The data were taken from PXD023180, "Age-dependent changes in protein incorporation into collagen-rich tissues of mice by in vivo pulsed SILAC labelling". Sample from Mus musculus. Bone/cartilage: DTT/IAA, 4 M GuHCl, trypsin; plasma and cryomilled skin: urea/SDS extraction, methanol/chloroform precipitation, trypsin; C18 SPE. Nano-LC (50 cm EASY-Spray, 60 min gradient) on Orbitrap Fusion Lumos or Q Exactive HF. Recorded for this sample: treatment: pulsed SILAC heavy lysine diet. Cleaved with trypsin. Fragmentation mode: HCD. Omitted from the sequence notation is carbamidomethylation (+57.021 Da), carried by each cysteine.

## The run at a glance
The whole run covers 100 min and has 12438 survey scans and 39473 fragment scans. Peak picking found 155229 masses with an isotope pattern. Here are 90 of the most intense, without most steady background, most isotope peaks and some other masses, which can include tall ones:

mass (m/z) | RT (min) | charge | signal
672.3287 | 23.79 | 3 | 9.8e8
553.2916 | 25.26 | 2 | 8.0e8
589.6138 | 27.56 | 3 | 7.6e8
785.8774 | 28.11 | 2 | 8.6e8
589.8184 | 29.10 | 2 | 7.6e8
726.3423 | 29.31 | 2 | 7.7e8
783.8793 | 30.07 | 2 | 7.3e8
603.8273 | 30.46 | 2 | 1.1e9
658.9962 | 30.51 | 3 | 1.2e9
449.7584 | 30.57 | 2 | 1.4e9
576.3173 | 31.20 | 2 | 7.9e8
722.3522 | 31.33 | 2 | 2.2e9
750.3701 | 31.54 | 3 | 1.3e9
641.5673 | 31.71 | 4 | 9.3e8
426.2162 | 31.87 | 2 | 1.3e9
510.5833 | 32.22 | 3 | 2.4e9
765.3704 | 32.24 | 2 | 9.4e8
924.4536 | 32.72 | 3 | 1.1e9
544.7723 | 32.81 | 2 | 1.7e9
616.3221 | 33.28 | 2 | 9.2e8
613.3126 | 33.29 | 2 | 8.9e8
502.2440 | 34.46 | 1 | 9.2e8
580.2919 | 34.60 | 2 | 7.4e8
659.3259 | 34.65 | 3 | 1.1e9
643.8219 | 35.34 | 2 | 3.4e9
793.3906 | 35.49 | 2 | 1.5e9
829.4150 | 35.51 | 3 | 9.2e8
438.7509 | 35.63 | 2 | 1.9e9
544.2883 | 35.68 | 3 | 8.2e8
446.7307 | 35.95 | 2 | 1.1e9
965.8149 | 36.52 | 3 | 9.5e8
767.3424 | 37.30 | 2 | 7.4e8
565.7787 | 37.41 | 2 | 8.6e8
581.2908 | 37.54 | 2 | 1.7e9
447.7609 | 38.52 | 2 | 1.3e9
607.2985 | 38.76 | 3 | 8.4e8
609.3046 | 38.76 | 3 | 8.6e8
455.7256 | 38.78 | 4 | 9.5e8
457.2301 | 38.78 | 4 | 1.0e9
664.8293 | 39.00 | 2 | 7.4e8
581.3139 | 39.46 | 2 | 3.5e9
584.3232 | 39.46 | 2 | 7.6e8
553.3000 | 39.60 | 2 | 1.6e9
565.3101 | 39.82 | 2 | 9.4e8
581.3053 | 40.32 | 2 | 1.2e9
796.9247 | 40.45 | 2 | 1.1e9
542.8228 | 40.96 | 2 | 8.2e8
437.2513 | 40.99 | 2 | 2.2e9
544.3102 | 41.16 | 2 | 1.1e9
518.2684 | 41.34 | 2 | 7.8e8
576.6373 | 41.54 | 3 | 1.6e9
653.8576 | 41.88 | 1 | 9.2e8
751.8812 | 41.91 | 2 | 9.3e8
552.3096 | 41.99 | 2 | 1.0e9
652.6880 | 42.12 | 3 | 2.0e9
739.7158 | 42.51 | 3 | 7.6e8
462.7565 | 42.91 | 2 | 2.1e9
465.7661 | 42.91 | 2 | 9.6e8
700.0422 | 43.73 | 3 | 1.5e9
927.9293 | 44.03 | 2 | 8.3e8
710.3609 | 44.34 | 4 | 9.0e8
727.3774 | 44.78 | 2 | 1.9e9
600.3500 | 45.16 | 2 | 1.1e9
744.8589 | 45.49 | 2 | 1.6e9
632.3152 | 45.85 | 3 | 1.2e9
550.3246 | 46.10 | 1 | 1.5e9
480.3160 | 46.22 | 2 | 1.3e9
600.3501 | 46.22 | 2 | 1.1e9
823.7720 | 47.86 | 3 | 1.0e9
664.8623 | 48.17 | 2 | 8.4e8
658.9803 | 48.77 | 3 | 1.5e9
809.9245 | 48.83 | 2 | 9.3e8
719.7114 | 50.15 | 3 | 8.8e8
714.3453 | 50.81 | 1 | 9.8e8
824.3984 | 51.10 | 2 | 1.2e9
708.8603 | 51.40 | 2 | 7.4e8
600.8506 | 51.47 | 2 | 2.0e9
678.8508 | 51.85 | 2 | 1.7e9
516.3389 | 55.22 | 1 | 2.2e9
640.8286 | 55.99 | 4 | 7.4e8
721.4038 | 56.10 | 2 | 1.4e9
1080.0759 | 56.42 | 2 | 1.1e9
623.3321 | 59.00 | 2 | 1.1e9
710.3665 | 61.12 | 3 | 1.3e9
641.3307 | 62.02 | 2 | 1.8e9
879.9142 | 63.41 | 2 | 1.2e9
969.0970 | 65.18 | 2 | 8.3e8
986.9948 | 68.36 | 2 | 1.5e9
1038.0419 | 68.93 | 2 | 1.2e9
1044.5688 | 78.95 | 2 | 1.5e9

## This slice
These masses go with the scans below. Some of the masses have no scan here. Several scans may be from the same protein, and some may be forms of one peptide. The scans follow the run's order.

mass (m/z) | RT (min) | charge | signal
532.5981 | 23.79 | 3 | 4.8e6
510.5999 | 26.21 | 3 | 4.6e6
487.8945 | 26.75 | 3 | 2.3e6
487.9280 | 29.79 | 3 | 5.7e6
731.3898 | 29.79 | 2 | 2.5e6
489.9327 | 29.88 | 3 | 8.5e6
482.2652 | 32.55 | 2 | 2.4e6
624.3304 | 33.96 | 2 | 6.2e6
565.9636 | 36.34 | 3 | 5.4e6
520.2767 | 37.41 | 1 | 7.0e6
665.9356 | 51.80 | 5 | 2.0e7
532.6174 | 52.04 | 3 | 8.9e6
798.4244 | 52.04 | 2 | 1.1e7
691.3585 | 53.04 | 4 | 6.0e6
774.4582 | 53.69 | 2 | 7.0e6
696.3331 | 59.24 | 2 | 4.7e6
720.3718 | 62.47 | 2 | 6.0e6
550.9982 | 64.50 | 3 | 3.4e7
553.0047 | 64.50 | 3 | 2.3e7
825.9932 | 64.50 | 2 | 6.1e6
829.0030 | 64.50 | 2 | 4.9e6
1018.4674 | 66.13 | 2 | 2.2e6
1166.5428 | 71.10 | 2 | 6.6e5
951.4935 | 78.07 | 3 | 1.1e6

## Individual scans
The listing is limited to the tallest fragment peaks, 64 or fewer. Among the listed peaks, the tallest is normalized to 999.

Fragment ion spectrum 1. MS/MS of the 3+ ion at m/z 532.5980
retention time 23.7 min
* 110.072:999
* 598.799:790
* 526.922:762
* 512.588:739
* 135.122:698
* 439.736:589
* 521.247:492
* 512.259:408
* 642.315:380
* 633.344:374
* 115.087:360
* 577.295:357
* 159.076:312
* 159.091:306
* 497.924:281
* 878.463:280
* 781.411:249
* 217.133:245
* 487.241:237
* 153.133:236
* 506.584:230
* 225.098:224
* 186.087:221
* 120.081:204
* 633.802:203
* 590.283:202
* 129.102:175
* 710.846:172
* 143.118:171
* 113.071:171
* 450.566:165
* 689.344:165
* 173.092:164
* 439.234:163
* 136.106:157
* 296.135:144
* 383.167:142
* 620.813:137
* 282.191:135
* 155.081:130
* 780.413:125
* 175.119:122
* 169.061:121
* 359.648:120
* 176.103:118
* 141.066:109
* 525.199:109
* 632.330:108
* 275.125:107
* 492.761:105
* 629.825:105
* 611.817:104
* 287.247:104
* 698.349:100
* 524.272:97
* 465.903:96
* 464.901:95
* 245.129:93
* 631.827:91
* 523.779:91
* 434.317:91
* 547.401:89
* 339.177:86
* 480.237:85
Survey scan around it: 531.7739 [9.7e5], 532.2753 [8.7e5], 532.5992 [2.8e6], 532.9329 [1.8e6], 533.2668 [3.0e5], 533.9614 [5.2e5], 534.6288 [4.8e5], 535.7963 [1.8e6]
Assigned peaks: imm(H) (110.072); imm(F) (120.081); y1-H2O (135.122); y1-NH3 (136.106); y1 (153.133); a2 (173.092); y2 (287.247); b6^2 (359.648); y3 (434.317); y11^3 (465.903); b9^2 (525.199); precursor-NH3^3 (526.922); y4 (547.401); y10^2 (629.825); y11-H2O^2 (689.344); y11^2 (698.349)
Matches:
1. AEHHQDSEDLFK[+6.0201]K[+6.0201] (moderate, 80%)
2. something else (very low, 20%)
Protein: SUN domain-containing protein 2 (Sun2, Q8BJS4), if the peptide is right

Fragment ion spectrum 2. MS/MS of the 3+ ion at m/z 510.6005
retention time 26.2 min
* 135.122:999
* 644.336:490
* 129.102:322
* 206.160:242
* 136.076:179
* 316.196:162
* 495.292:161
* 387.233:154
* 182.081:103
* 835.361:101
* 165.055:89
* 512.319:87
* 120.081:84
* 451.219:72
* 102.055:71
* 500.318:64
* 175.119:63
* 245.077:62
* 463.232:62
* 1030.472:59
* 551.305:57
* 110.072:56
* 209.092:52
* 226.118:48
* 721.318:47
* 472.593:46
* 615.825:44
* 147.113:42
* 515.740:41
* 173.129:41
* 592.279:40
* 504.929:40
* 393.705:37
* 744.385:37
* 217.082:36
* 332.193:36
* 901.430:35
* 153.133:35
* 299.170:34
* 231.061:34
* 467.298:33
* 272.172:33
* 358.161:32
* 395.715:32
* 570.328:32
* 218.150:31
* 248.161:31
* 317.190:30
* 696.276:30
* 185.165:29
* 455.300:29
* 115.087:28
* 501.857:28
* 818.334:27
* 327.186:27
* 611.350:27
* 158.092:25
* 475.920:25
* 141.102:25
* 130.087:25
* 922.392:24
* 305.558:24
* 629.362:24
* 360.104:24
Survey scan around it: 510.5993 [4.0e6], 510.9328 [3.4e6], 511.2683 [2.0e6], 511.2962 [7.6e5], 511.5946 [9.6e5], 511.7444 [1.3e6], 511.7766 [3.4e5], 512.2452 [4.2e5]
Assigned peaks: imm(E) (102.055); imm(F) (120.081); y1-H2O (135.122); y1 (153.133); b2 (217.082); y3 (387.233); b8^2 (451.219); y4 (500.318); precursor-NH3^3 (504.929); b9^2 (515.740); y5-H2O (611.350); y5 (629.362); b8 (901.430); b9 (1030.472)
Matches:
1. SESTFK[+6.0201]NTEISFK[+6.0201] (low, 50%)
2. something else (low, 50%)
Protein: Fatty acid-binding protein, adipocyte (Fabp4, P04117), if the peptide is right

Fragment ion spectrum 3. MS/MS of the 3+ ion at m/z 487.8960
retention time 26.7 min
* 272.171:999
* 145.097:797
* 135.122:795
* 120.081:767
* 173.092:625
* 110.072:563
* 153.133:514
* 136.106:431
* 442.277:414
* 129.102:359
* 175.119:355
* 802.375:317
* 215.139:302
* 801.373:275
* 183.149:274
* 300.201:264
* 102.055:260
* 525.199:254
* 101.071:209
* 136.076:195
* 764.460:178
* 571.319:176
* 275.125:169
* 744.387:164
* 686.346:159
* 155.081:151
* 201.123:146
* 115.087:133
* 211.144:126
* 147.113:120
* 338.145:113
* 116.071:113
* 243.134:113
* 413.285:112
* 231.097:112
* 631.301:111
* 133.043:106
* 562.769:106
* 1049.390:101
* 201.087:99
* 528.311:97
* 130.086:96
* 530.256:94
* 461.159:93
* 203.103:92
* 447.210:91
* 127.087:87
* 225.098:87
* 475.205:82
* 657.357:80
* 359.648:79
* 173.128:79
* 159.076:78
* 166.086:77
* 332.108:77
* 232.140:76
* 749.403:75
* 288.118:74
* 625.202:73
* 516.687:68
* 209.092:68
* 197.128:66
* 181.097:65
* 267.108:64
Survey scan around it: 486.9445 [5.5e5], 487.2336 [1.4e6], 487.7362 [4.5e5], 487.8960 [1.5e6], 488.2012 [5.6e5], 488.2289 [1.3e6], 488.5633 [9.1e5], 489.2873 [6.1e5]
Assigned peaks: imm(Q) (101.071); imm(E) (102.055); imm(H) (110.072); imm(F) (120.081); y1-H2O (135.122); y1-NH3 (136.106); y1 (153.133); a2 (173.092); b2 (201.087); y2 (300.201); DSE internal (332.108); b3 (338.145); b6^2 (359.648); y3 (413.285); a4 (447.210); b4 (475.205); b9-NH3^2 (516.687); b9^2 (525.199); y4 (528.311); y9^2 (562.769); y10^2 (631.301); y5 (657.357); y6 (744.387); b9 (1049.390)
Matches:
1. AEHHQDSEDLFK[+6.0201] (very high, 99%)
Protein: SUN domain-containing protein 2 (Sun2, Q8BJS4)

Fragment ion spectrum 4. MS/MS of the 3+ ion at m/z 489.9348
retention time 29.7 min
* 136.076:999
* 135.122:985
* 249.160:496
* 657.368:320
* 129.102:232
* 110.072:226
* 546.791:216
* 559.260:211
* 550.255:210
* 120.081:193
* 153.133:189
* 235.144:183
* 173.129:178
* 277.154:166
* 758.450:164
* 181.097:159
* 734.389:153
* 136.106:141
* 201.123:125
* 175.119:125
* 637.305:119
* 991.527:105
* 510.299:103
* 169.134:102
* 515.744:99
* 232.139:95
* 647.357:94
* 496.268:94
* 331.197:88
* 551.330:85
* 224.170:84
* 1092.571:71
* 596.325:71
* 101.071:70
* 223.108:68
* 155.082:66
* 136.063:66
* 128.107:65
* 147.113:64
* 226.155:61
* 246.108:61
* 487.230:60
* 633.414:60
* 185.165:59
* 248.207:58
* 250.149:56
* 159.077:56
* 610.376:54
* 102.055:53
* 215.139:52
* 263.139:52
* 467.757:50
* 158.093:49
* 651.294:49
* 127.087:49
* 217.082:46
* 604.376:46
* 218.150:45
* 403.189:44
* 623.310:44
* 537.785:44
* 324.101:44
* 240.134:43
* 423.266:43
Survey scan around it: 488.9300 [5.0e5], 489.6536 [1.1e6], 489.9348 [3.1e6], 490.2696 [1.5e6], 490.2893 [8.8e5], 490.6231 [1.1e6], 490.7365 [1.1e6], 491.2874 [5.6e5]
Assigned peaks: imm(Q) (101.071); imm(H) (110.072); y1-H2O (135.122); imm(Y) (136.076); y1-NH3 (136.106); y1 (153.133); y2 (224.170); TGS internal (246.108); a2 (249.160); b2 (277.154); y4 (423.266); y9^2 (467.757); y10^2 (496.268); y5 (510.299); y11-H2O^2 (537.785); y11^2 (546.791); y12^2 (596.325); y6 (647.357); y7 (734.389); y10 (991.527); y11 (1092.571)
Matches:
1. IYVTGSLSHSAQAK[+6.0201] (very high, 99%)
Protein: Vitronectin (Vtn, P29788)

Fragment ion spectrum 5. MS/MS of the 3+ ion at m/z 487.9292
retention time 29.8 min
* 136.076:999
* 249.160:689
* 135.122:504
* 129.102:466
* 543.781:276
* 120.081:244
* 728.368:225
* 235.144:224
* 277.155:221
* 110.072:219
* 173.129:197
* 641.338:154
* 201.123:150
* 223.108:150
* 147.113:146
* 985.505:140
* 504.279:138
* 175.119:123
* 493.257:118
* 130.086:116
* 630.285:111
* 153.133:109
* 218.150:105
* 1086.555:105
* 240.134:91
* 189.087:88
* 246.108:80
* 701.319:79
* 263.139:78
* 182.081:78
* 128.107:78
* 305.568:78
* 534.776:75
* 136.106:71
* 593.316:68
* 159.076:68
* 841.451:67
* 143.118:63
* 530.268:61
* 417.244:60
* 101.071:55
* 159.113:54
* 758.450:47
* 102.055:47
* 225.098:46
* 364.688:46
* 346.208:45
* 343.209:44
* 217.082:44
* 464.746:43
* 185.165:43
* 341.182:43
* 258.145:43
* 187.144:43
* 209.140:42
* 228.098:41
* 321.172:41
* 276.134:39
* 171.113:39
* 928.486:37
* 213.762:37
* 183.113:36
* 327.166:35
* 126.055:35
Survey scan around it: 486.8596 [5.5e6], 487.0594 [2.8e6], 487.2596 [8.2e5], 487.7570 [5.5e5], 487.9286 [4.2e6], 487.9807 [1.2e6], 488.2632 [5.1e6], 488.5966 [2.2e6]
Compared with scan 4, this peptide measures about 6.02 Da lighter. The peaks in common include that scan's b2. Moved by the same mass: scan 4's y1 to 147.113, y2 to 218.150, y4 to 417.244, y5 to 504.279, y6 to 641.338.
Assigned peaks: imm(Q) (101.071); imm(H) (110.072); y1-H2O (129.102); y1-NH3 (130.086); imm(Y) (136.076); y1 (147.113); TG internal (159.076); y2-NH3 (201.123); y2 (218.150); SH internal (225.098); TGS-H2O internal (228.098); YV-CO internal (235.144); VTG-H2O internal (240.134); TGS internal (246.108); a2 (249.160); VTG internal (258.145); YV internal (263.139); b2 (277.155); y6^2 (321.172); y3 (346.208); y7^2 (364.688); y4 (417.244); y9^2 (464.746); y10^2 (493.257); y5 (504.279); y11-H2O^2 (534.776); y11^2 (543.781); y12^2 (593.316); y6 (641.338); y7 (728.368); y8 (841.451); y9 (928.486); y10 (985.505); y11 (1086.555)
Matches:
1. IYVTGSLSHSAQAK (very high, 99%)
Protein: Vitronectin (Vtn, P29788)

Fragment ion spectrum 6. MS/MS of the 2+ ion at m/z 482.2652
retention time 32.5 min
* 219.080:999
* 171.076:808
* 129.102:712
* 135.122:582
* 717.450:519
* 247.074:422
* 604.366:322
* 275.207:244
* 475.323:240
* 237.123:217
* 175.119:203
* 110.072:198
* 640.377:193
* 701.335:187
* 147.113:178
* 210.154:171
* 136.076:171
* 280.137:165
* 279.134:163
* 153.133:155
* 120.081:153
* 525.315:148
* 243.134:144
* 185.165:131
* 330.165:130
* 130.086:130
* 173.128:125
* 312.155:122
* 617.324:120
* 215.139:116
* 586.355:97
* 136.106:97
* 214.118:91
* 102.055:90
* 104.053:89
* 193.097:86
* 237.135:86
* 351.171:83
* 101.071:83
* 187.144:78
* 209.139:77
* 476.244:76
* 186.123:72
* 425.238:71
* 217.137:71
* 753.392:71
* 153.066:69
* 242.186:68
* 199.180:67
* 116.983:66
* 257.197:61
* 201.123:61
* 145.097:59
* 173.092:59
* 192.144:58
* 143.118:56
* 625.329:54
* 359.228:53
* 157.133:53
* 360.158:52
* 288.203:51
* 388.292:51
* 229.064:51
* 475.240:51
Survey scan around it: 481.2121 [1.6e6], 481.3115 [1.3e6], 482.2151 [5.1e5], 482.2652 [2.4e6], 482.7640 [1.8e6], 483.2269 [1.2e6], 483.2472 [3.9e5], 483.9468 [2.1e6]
Assigned peaks: imm(E) (102.055); imm(M) (104.053); y1-H2O (129.102); y1-NH3 (130.086); y1 (147.113); a2 (219.080); b2-H2O (229.064); b2 (247.074); y2-H2O (257.197); y2 (275.207); LES-H2O internal (312.155); LES internal (330.165); y6^2 (359.228); b3 (360.158); y3 (388.292); y4 (475.323); y5-H2O (586.355); y5 (604.366); y6 (717.450)
Matches:
1. DMLESIKK (very high, 99%)
Protein: Annexin A2 (Anxa2, P07356)

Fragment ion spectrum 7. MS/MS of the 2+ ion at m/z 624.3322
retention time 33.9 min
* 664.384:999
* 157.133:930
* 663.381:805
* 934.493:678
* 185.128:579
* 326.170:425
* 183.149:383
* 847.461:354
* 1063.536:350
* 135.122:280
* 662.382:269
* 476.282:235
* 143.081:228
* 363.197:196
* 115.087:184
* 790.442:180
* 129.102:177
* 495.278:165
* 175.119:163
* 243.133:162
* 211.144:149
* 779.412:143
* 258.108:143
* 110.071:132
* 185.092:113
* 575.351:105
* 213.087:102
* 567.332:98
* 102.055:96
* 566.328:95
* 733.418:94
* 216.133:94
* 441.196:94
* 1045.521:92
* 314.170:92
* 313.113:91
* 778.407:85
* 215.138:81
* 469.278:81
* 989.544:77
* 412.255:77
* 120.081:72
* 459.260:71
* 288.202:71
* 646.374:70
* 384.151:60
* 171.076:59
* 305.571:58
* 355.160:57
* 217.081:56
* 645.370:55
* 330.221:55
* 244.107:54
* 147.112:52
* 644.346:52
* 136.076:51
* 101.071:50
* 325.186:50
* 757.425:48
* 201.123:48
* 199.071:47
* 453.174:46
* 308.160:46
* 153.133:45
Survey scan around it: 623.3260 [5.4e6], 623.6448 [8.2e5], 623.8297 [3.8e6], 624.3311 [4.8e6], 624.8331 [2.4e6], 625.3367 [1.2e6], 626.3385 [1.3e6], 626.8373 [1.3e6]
Assigned peaks: imm(E) (102.055); a2 (157.133); y1 (175.119); b2 (185.128); b3 (314.170); y3 (363.197); y4 (476.282); y5 (575.351); y6 (662.382); y7 (733.418); y8 (790.442); y9 (847.461); y10 (934.493); y11-H2O (1045.521); y11 (1063.536)
Matches:
1. ALESGGASVISTR (very high, 99%)
Protein: SUN domain-containing protein 2 (Sun2, Q8BJS4)

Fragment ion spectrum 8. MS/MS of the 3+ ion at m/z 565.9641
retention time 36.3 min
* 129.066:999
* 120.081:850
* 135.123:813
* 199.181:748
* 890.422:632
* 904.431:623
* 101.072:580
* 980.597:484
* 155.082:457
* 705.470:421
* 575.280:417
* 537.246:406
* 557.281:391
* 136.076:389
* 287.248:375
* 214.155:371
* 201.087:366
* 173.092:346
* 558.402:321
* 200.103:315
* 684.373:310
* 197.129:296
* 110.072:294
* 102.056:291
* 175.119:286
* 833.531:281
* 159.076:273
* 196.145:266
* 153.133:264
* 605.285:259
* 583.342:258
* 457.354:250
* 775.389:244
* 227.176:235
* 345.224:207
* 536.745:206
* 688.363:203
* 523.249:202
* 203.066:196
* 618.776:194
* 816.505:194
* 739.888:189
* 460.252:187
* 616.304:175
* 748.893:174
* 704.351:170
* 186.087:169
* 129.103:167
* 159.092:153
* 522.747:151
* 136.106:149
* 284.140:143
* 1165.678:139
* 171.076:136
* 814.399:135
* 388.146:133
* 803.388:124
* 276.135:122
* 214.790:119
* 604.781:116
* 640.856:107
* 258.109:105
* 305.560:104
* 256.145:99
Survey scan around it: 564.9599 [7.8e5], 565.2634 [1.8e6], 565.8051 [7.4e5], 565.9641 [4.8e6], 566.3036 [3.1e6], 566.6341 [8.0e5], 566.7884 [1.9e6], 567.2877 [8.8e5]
Assigned peaks: a2 (101.072); imm(E) (102.056); imm(F) (120.081); b2 (129.066); y1-H2O (135.123); y1-NH3 (136.106); y1 (153.133); b3 (200.103); GAE internal (258.109); y2 (287.248); SDGQ internal (388.146); y4 (457.354); y5 (558.402); y10^2 (583.342); y11^2 (640.856); y12^2 (684.373); y6 (705.470); y13-H2O^2 (739.888); y13^2 (748.893); y7-NH3 (816.505); y7 (833.531); y8 (980.597); y10 (1165.678)
Matches:
1. AGAESDGQFQFTGIK[+6.0201]K[+6.0201] (very high, 99%)
Protein: ATP synthase F(0) complex subunit k, mitochondrial (Atp5mk, Q78IK2)

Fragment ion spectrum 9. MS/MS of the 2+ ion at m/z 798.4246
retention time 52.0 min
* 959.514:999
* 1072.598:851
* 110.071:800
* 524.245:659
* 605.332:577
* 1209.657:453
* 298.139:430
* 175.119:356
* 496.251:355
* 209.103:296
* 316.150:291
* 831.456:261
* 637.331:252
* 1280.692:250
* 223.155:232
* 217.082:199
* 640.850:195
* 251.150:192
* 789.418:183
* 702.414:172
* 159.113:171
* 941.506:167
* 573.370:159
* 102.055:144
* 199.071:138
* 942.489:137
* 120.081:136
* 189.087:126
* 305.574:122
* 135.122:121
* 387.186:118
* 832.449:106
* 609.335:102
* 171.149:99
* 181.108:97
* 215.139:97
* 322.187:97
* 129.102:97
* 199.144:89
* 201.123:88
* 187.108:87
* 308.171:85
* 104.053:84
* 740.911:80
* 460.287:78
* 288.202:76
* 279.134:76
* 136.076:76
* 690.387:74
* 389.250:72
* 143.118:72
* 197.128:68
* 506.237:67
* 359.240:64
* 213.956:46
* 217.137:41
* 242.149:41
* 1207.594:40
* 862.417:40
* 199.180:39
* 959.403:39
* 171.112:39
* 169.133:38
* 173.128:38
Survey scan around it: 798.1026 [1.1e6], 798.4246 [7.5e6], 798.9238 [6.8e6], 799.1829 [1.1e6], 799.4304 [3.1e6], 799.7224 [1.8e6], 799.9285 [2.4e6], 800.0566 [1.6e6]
Assigned peaks: imm(E) (102.055); imm(H) (110.071); VA-CO internal (143.118); VA internal (171.112); TV-CO internal (173.128); y1 (175.119); AH-CO internal (181.108); a2 (189.087); TL-H2O internal (197.128); b2-H2O (199.071); TV internal (201.123); AH internal (209.103); TL internal (215.139); b2 (217.082); HI-CO internal (223.155); IQ internal (242.149); HI internal (251.150); y2 (288.202); b3-H2O (298.139); VAH internal (308.171); b3 (316.150); AHI internal (322.187); b4 (387.186); y3 (389.250); y4 (460.287); a5 (496.251); b5-H2O (506.237); b5 (524.245); y5 (573.370); y10^2 (605.332); a6 (609.335); b6 (637.331); y11^2 (640.850); y12^2 (690.387); y6 (702.414); y13^2 (740.911); precursor-H2O^2 (789.418); y7 (831.456); y8-H2O (941.506); y8-NH3 (942.489); y8 (959.514); y9 (1072.598); b11 (1207.594); y10 (1209.657); y11 (1280.692)
Matches:
1. DTVAHIQEELATLR (very high, 99%)
Protein: SUN domain-containing protein 2 (Sun2, Q8BJS4)

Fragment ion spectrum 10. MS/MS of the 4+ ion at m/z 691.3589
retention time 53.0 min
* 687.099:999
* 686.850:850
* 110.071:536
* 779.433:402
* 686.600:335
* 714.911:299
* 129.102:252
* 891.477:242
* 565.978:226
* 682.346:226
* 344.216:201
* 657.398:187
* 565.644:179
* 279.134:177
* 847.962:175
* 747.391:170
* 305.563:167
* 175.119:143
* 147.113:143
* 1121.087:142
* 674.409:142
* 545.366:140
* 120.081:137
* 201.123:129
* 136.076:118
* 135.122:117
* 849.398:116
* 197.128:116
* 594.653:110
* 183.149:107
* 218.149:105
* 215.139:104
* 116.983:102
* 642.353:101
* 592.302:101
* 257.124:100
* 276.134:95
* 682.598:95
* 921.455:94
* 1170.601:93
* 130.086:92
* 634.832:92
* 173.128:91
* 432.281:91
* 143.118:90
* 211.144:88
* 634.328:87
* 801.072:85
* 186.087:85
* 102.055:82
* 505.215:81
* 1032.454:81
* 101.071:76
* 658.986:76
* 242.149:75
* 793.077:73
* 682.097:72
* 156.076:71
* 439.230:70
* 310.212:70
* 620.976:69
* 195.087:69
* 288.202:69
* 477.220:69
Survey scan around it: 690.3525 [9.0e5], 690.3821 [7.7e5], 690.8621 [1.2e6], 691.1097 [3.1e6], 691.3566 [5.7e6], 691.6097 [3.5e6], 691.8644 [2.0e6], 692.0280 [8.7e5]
Assigned peaks: a1 (101.071); imm(E) (102.055); imm(H) (110.071); SL-CO internal (173.128); y1 (175.119); b2 (186.087); GH internal (195.087); SL internal (201.123); b3 (257.124); y6^2 (344.216); b6-NH3 (505.215); y15^3 (565.644); y15^3 iso1 (565.978); y16^3 (594.653); y12^2 (657.398); precursor-H2O^4 (686.600); precursor-NH3^4 (686.850); precursor-NH3^4 iso1 (687.099); y13^2 (714.911); y22^3 (747.391); y14^2 (779.433); y23^3 (793.077); y15^2 (847.962); y16^2 (891.477)
Matches:
1. QGAAGHGGGSSLSHEDALSLLEGLVSRR isolated at M+1 (high, 90%)
Protein: SUN domain-containing protein 2 (Sun2, Q8BJS4)

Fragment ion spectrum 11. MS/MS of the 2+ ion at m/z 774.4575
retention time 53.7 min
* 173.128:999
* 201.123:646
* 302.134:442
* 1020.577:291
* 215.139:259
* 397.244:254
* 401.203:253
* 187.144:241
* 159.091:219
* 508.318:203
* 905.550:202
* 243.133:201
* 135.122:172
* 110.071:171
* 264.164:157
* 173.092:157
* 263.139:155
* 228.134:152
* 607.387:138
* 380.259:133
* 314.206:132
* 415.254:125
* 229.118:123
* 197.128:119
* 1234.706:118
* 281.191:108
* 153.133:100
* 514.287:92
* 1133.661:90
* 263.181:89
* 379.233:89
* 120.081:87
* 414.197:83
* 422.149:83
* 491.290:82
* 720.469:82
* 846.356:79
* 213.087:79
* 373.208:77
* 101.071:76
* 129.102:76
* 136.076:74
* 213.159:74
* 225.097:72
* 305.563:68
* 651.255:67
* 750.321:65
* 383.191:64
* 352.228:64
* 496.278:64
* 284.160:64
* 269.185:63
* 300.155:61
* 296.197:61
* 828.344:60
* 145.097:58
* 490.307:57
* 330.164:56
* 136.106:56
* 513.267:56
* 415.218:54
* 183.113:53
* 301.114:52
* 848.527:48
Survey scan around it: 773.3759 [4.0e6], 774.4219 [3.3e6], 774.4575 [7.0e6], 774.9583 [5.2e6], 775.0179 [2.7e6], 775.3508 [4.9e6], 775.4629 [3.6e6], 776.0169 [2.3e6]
Assigned peaks: imm(Q) (101.071); y1-H2O (135.122); y1-NH3 (136.106); y1 (153.133); a2 (173.128); b2-H2O (183.113); IT-CO internal (187.144); IT-H2O internal (197.128); b2 (201.123); LV internal (213.159); IT internal (215.139); VQ internal (228.134); LD internal (229.118); y2-H2O (263.181); y2-NH3 (264.164); y2 (281.191); b3-H2O (296.197); DGGA internal (301.114); b3 (314.206); TLD internal (330.164); y3 (380.259); b4-H2O (397.244); b4 (415.254); y4-H2O (490.307); y4-NH3 (491.290); y4 (508.318); y5 (607.387); y6 (720.469); y8 (848.527); y9 (905.550); y10 (1020.577); y11 (1133.661); y12 (1234.706)
Matches:
1. SIITLDGGALVQVQK[+6.0201] (very high, 99%)
Protein: Fatty acid-binding protein, adipocyte (Fabp4, P04117)

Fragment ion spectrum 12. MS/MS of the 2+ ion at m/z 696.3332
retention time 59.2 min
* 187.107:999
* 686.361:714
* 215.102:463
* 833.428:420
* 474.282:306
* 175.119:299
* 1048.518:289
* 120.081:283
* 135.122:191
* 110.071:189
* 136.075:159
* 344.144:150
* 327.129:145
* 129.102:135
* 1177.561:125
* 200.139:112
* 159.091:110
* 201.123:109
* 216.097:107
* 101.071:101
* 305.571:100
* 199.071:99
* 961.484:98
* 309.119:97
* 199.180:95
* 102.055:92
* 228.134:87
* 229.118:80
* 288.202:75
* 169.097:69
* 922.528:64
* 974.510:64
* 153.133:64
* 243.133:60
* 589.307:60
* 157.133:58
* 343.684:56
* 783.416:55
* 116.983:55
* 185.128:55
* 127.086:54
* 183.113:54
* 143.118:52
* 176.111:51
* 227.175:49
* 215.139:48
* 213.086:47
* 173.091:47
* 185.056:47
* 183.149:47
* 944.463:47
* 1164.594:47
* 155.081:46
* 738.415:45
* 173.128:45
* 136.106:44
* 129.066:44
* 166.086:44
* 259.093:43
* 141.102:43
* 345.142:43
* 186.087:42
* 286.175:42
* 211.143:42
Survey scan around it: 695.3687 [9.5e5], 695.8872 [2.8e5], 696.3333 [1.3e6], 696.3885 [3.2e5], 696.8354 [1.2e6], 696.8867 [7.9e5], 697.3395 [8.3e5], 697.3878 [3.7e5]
Assigned peaks: imm(Q) (101.071); imm(E) (102.055); imm(F) (120.081); imm(W) (159.091); y1 (175.119); a2 (187.107); VE-CO internal (201.123); PD internal (213.086); b2 (215.102); SQ internal (216.097); VE internal (229.118); y2 (288.202); ESQ-H2O internal (327.129); y5^2 (343.684); b3 (344.144); ESQ internal (345.142); y3 (474.282); y4 (589.307); y5 (686.361); y6 (833.428); y7-NH3 (944.463); y7 (961.484); y8 (1048.518); y9 (1177.561)
Matches:
1. DVESQFPDWIR (very high, 99%)
Protein: SUN domain-containing protein 2 (Sun2, Q8BJS4)

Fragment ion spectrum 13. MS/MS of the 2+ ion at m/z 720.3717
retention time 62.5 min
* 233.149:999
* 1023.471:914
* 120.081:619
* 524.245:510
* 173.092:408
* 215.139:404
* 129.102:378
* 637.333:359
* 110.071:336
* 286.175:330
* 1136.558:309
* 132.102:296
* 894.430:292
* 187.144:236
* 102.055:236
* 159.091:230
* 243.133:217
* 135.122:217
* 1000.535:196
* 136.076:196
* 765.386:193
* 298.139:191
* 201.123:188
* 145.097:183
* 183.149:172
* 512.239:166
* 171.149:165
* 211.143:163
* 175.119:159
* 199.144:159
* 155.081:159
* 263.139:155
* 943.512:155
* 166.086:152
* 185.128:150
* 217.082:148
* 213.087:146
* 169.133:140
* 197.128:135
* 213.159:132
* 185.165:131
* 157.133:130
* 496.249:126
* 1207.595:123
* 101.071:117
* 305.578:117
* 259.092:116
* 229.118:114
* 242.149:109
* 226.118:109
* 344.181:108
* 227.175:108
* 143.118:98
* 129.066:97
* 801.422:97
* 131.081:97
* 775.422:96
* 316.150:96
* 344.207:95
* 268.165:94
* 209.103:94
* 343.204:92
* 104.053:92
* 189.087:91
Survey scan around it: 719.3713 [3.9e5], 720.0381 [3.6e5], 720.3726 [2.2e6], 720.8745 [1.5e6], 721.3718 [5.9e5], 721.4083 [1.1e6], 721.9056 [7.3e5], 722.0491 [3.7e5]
Compared with scan 9, this peptide measures about 156.11 Da lighter. Recurring here: scan 9's b2, b3, b5, b6 and b11. Shifted by that mass: that scan's y2 to 132.102 (y1 here), y3 to 233.149 (y2 here).
Assigned peaks: imm(Q) (101.071); imm(E) (102.055); imm(H) (110.071); y1 (132.102); AT-CO internal (145.097); AT-H2O internal (155.081); LA-CO internal (157.133); AT internal (173.092); LA internal (185.128); a2 (189.087); TV internal (201.123); AH internal (209.103); y2-H2O (215.139); b2 (217.082); y2 (233.149); IQ internal (242.149); EL internal (243.133); EE internal (259.092); y3-H2O (286.175); b3-H2O (298.139); b3 (316.150); a5 (496.249); b9^2 (512.239); b5 (524.245); b6 (637.333); b7 (765.386); b8 (894.430); b9 (1023.471); b10 (1136.558); b11 (1207.595)
Matches:
1. DTVAHIQEELATL (very high, 99%)
Protein: SUN domain-containing protein 2 (Sun2, Q8BJS4)

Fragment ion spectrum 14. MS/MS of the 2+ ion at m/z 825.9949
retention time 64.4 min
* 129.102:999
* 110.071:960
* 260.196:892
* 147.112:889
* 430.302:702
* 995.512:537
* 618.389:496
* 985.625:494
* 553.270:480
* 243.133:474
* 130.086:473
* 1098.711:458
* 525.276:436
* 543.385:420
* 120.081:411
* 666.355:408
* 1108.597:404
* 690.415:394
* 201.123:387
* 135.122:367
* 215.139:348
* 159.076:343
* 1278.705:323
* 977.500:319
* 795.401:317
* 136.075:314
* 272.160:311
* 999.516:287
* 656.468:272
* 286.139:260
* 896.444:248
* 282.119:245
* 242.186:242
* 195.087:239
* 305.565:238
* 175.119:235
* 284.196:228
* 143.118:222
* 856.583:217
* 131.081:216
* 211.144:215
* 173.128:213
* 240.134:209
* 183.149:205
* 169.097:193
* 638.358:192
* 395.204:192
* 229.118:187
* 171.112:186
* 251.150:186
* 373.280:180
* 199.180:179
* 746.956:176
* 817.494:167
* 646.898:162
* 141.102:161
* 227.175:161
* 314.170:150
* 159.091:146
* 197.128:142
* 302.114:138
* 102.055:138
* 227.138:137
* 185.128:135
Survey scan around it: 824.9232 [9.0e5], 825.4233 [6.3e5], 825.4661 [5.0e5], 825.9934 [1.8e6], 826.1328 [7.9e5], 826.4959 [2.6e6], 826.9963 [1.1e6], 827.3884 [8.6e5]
Assigned peaks: imm(E) (102.055); imm(H) (110.071); y1-H2O (129.102); y1-NH3 (130.086); a2 (131.081); LG-CO internal (143.118); y1 (147.112); b2 (159.076); LG internal (171.112); LS-CO internal (173.128); AL internal (185.128); GH internal (195.087); IL-CO internal (199.180); LS internal (201.123); LE-CO internal (215.139); IL internal (227.175); y2-H2O (242.186); LE internal (243.133); HL internal (251.150); y2 (260.196); b3 (272.160); SGH internal (282.119); ILG internal (284.196); y3 (373.280); LSGH internal (395.204); y4 (430.302); a6 (525.276); y5 (543.385); b6 (553.270); y11^2 (618.389); a7 (638.358); y12^2 (646.898); y6 (656.468); b7 (666.355); y13^2 (690.415); y14^2 (746.956); b8 (795.401); y8 (856.583); b9 (896.444); b10-H2O (977.500); y9 (985.625); b10 (995.512); y10 (1098.711); b11 (1108.597); b13 (1278.705)
Matches:
1. SALSGHLETVILGLLK (very high, 99%)
Protein: Annexin A2 (Anxa2, P07356)

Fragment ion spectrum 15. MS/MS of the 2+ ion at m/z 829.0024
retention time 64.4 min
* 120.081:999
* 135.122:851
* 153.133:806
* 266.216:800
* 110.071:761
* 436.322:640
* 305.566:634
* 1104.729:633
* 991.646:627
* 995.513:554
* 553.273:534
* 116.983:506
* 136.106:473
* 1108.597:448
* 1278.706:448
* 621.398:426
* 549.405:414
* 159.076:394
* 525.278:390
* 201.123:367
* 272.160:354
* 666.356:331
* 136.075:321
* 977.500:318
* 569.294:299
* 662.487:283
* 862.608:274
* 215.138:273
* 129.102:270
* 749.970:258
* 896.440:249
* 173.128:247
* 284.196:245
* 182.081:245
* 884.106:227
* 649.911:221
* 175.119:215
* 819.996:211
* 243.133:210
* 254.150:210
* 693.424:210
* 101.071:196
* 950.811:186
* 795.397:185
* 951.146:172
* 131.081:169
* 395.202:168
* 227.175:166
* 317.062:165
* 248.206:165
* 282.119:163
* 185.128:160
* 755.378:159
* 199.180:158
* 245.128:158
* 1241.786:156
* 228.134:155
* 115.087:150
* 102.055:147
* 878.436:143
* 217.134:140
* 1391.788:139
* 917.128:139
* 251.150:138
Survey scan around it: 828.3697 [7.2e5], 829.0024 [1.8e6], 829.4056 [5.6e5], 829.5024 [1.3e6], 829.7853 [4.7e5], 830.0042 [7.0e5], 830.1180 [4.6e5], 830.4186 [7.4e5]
Relative to scan 14, the neutral mass is about 6.01 Da heavier. Shared peaks include scan 14's b3, b6, b7, b8, b9, b10, b11 and b13. Moved by the same mass: scan 14's y1 to 153.133, y2 to 266.216, y4 to 436.322, y5 to 549.405, y6 to 662.487.
Assigned peaks: imm(E) (102.055); imm(H) (110.071); a2 (131.081); y1-H2O (135.122); y1-NH3 (136.106); y1 (153.133); b2 (159.076); LS-CO internal (173.128); AL internal (185.128); IL-CO internal (199.180); LS internal (201.123); LE-CO internal (215.138); IL internal (227.175); LE internal (243.133); y2-H2O (248.206); HL internal (251.150); b3-H2O (254.150); y2 (266.216); b3 (272.160); SGH internal (282.119); ILG internal (284.196); LSGH internal (395.202); y4 (436.322); a6 (525.278); y5 (549.405); b6 (553.273); y11^2 (621.398); y12^2 (649.911); y6 (662.487); b7 (666.356); y13^2 (693.424); y14^2 (749.970); b8 (795.397); precursor-H2O^2 (819.996); y8 (862.608); b9-H2O (878.436); b9 (896.440); b10-H2O (977.500); y9 (991.646); b10 (995.513); y10 (1104.729); b11 (1108.597); y11 (1241.786); b13 (1278.706); b14 (1391.788)
Matches:
1. SALSGHLETVILGLLK[+6.0201] (very high, 99%)
Protein: Annexin A2 (Anxa2, P07356)

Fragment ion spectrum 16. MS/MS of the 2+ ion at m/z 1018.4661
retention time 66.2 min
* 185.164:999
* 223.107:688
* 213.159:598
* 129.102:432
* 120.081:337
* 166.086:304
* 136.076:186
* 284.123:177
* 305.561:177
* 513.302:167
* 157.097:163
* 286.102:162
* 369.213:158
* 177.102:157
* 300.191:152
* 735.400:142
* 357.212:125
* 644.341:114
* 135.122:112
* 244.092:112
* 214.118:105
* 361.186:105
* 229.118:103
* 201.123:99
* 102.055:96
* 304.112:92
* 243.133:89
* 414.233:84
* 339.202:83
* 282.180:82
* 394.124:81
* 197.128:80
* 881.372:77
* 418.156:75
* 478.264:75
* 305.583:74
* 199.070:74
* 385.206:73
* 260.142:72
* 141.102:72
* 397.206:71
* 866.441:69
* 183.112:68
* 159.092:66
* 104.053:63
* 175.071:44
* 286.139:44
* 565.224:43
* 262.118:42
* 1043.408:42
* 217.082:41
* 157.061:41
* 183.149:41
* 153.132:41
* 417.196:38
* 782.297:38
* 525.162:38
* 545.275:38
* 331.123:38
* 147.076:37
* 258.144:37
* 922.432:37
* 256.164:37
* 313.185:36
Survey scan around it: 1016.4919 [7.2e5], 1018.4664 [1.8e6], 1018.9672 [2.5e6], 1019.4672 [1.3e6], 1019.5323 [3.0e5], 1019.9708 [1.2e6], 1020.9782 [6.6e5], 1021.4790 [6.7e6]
Assigned peaks: imm(E) (102.055); imm(M) (104.053); imm(F) (120.081); VG-CO internal (129.102); imm(Y) (136.076); SS-CO internal (147.076); SS-H2O internal (157.061); VG internal (157.097); y1 (166.086); SS internal (175.071); a2 (185.164); SE-H2O internal (199.070); EV-CO internal (201.123); b2 (213.159); GVG internal (214.118); SE internal (217.082); y2 (223.107); EV internal (229.118); EN internal (244.092); VGV internal (256.164); KE internal (258.144); MK internal (260.142); NF internal (262.118); b3-H2O (282.180); SSE-H2O internal (286.102); EVG internal (286.139); b3 (300.191); SSE internal (304.112); VGVG internal (313.185); SEN internal (331.123); KEV-H2O internal (339.202); KEV internal (357.212); y4-H2O (361.186); b4-H2O (369.213); EVGV internal (385.206); DDY internal (394.124); KEVG internal (414.233); SSEN internal (418.156); y5 (478.264); DDYM internal (525.162); y7 (735.400); y8 (866.441)
Matches:
1. LVSSENFDDYMKEVGVGF (high, 85%)
2. something else (very low, 15%)
Protein: Fatty acid-binding protein, adipocyte (Fabp4, P04117)

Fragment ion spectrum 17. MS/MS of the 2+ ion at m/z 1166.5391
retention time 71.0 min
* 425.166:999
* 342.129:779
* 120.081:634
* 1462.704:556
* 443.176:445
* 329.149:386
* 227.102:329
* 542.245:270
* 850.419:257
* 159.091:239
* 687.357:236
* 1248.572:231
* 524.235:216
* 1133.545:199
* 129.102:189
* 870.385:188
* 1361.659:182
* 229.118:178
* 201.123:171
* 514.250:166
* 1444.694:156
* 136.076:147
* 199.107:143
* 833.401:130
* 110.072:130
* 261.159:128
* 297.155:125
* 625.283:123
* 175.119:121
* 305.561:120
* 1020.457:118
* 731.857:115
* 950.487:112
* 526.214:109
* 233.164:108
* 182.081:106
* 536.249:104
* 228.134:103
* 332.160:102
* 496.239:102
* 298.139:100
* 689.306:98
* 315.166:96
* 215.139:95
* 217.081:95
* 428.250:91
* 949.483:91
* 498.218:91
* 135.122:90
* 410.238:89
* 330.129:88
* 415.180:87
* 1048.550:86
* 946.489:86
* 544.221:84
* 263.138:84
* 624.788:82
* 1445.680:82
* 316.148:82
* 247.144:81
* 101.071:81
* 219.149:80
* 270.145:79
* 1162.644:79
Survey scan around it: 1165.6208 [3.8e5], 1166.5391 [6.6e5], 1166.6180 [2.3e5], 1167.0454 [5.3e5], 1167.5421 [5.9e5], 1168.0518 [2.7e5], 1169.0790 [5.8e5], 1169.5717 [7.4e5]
Assigned peaks: imm(F) (120.081); imm(Y) (136.076); y1 (182.081); b3-H2O (297.155); b3-NH3 (298.139); b3 (315.166); DSL internal (316.148); y2 (329.149); PED internal (342.129); TPED internal (443.176); PEDTV internal (542.245); b12^2 (624.788); b14^2 (731.857); y7 (870.385); b10 (1020.457); b11 (1133.545); b12 (1248.572); b13 (1361.659); b14-H2O (1444.694); b14-NH3 (1445.680); b14 (1462.704)
Matches:
1. KGEFAGDDSLLDLTPEDTVFY (high, 90%)
Protein: Laminin subunit alpha-4 (Lama4, P97927)

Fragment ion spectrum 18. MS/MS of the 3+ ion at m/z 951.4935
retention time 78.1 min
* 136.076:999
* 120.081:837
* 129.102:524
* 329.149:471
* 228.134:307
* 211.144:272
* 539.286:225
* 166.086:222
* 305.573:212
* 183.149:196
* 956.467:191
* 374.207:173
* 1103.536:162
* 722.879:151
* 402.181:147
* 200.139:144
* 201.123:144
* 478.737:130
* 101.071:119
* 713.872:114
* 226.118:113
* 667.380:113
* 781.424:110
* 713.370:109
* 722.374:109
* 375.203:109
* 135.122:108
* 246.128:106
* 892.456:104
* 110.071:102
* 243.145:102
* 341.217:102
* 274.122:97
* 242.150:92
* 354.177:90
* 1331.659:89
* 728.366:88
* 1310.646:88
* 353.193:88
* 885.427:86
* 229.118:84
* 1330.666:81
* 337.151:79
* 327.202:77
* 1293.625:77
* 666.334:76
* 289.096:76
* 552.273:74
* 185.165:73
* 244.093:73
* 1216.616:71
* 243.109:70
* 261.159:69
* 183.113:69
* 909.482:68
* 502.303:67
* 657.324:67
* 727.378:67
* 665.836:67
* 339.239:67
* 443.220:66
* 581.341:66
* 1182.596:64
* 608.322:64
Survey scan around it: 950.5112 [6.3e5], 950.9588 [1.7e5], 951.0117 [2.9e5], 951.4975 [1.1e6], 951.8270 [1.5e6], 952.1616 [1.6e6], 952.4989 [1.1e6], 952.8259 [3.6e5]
Assigned peaks: imm(Q) (101.071); imm(F) (120.081); imm(Y) (136.076); y1 (166.086); PL-CO internal (183.149); LN-CO internal (200.139); a2 (201.123); PL internal (211.144); LN internal (228.134); b2 (229.118); IQ internal (242.150); QN internal (243.109); NK internal (243.145); EN internal (244.093); CI-CO internal (246.128); FL internal (261.159); CI internal (274.122); QC internal (289.096); NLV internal (327.202); y2 (329.149); KPL internal (339.239); LNL internal (341.217); PLY internal (374.207); FLN internal (375.203); QCI internal (402.181); b8^2 (443.220); b9^2 (478.737); KPLY internal (502.303); y4 (539.286); b10^2 (552.273); b12-NH3^2 (657.324); b12^2 (665.836); b12^2 iso1 (666.334); y5 (667.380); b13-H2O^2 (713.370); b13-H2O^2 iso1 (713.872); b13^2 (722.374); b13^2 iso1 (722.879); y6 (781.424); b8 (885.427); y7-NH3 (892.456); y7 (909.482); b9 (956.467); b10 (1103.536); y9 (1182.596); b11 (1216.616); y10-NH3 (1293.625); y10 (1310.646); b12 (1330.666); b12 iso1 (1331.659)
Matches:
1. EVKGDLENAFLNLVQCIQNKPLYF (very high, 98%)
Protein: Annexin A2 (Anxa2, P07356)

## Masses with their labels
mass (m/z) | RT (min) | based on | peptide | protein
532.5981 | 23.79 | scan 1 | AEHHQDSEDLFK[+6.0201]K[+6.0201] (uncertain) | Sun2, if the peptide is right
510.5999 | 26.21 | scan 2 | SESTFK[+6.0201]NTEISFK[+6.0201] (only a guess) | Fabp4, if the peptide is right
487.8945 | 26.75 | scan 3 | AEHHQDSEDLFK[+6.0201] | Sun2
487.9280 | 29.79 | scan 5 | IYVTGSLSHSAQAK | Vtn
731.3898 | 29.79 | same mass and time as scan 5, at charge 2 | IYVTGSLSHSAQAK | Vtn
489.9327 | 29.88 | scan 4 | IYVTGSLSHSAQAK[+6.0201] | Vtn
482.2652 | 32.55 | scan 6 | DMLESIKK | Anxa2
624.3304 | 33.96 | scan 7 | ALESGGASVISTR | Sun2
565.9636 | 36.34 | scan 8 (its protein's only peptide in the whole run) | AGAESDGQFQFTGIK[+6.0201]K[+6.0201] | Atp5mk (rests on one peptide)
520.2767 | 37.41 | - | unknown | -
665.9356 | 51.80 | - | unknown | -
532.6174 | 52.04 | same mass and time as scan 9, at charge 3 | DTVAHIQEELATLR | Sun2
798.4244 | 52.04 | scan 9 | DTVAHIQEELATLR | Sun2
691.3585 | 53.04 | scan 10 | QGAAGHGGGSSLSHEDALSLLEGLVSRR isolated at M+1 | Sun2
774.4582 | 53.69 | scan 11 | SIITLDGGALVQVQK[+6.0201] | Fabp4
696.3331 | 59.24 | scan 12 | DVESQFPDWIR | Sun2
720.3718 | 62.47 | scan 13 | DTVAHIQEELATL | Sun2
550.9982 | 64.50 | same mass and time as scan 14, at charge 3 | SALSGHLETVILGLLK | Anxa2
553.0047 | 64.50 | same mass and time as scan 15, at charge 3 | SALSGHLETVILGLLK[+6.0201] | Anxa2
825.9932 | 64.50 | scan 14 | SALSGHLETVILGLLK | Anxa2
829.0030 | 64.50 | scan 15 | SALSGHLETVILGLLK[+6.0201] | Anxa2
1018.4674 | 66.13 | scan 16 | LVSSENFDDYMKEVGVGF | Fabp4
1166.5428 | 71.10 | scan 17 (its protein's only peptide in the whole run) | KGEFAGDDSLLDLTPEDTVFY | Lama4 (rests on one peptide)
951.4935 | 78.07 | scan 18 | EVKGDLENAFLNLVQCIQNKPLYF | Anxa2

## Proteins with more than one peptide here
- Scans 3, 7, 9, 10, 12 and 13: 6 peptides of SUN domain-containing protein 2 (Sun2, Q8BJS4). These scans cover residues 326-353, 364-389, 466-476 and 564-576 of its 731 residues. Scan 1 may belong here too.
- Scans 6, 14, 15 and 18: 3 peptides of Annexin A2 (Anxa2, P07356). These scans cover residues 89-104 and 239-270 of its 339 residues.
- Scans 11 and 16: 2 peptides of Fatty acid-binding protein, adipocyte (Fabp4, P04117). These scans cover residues 11-28 and 83-97 of its 132 residues. Scan 2 may belong here too.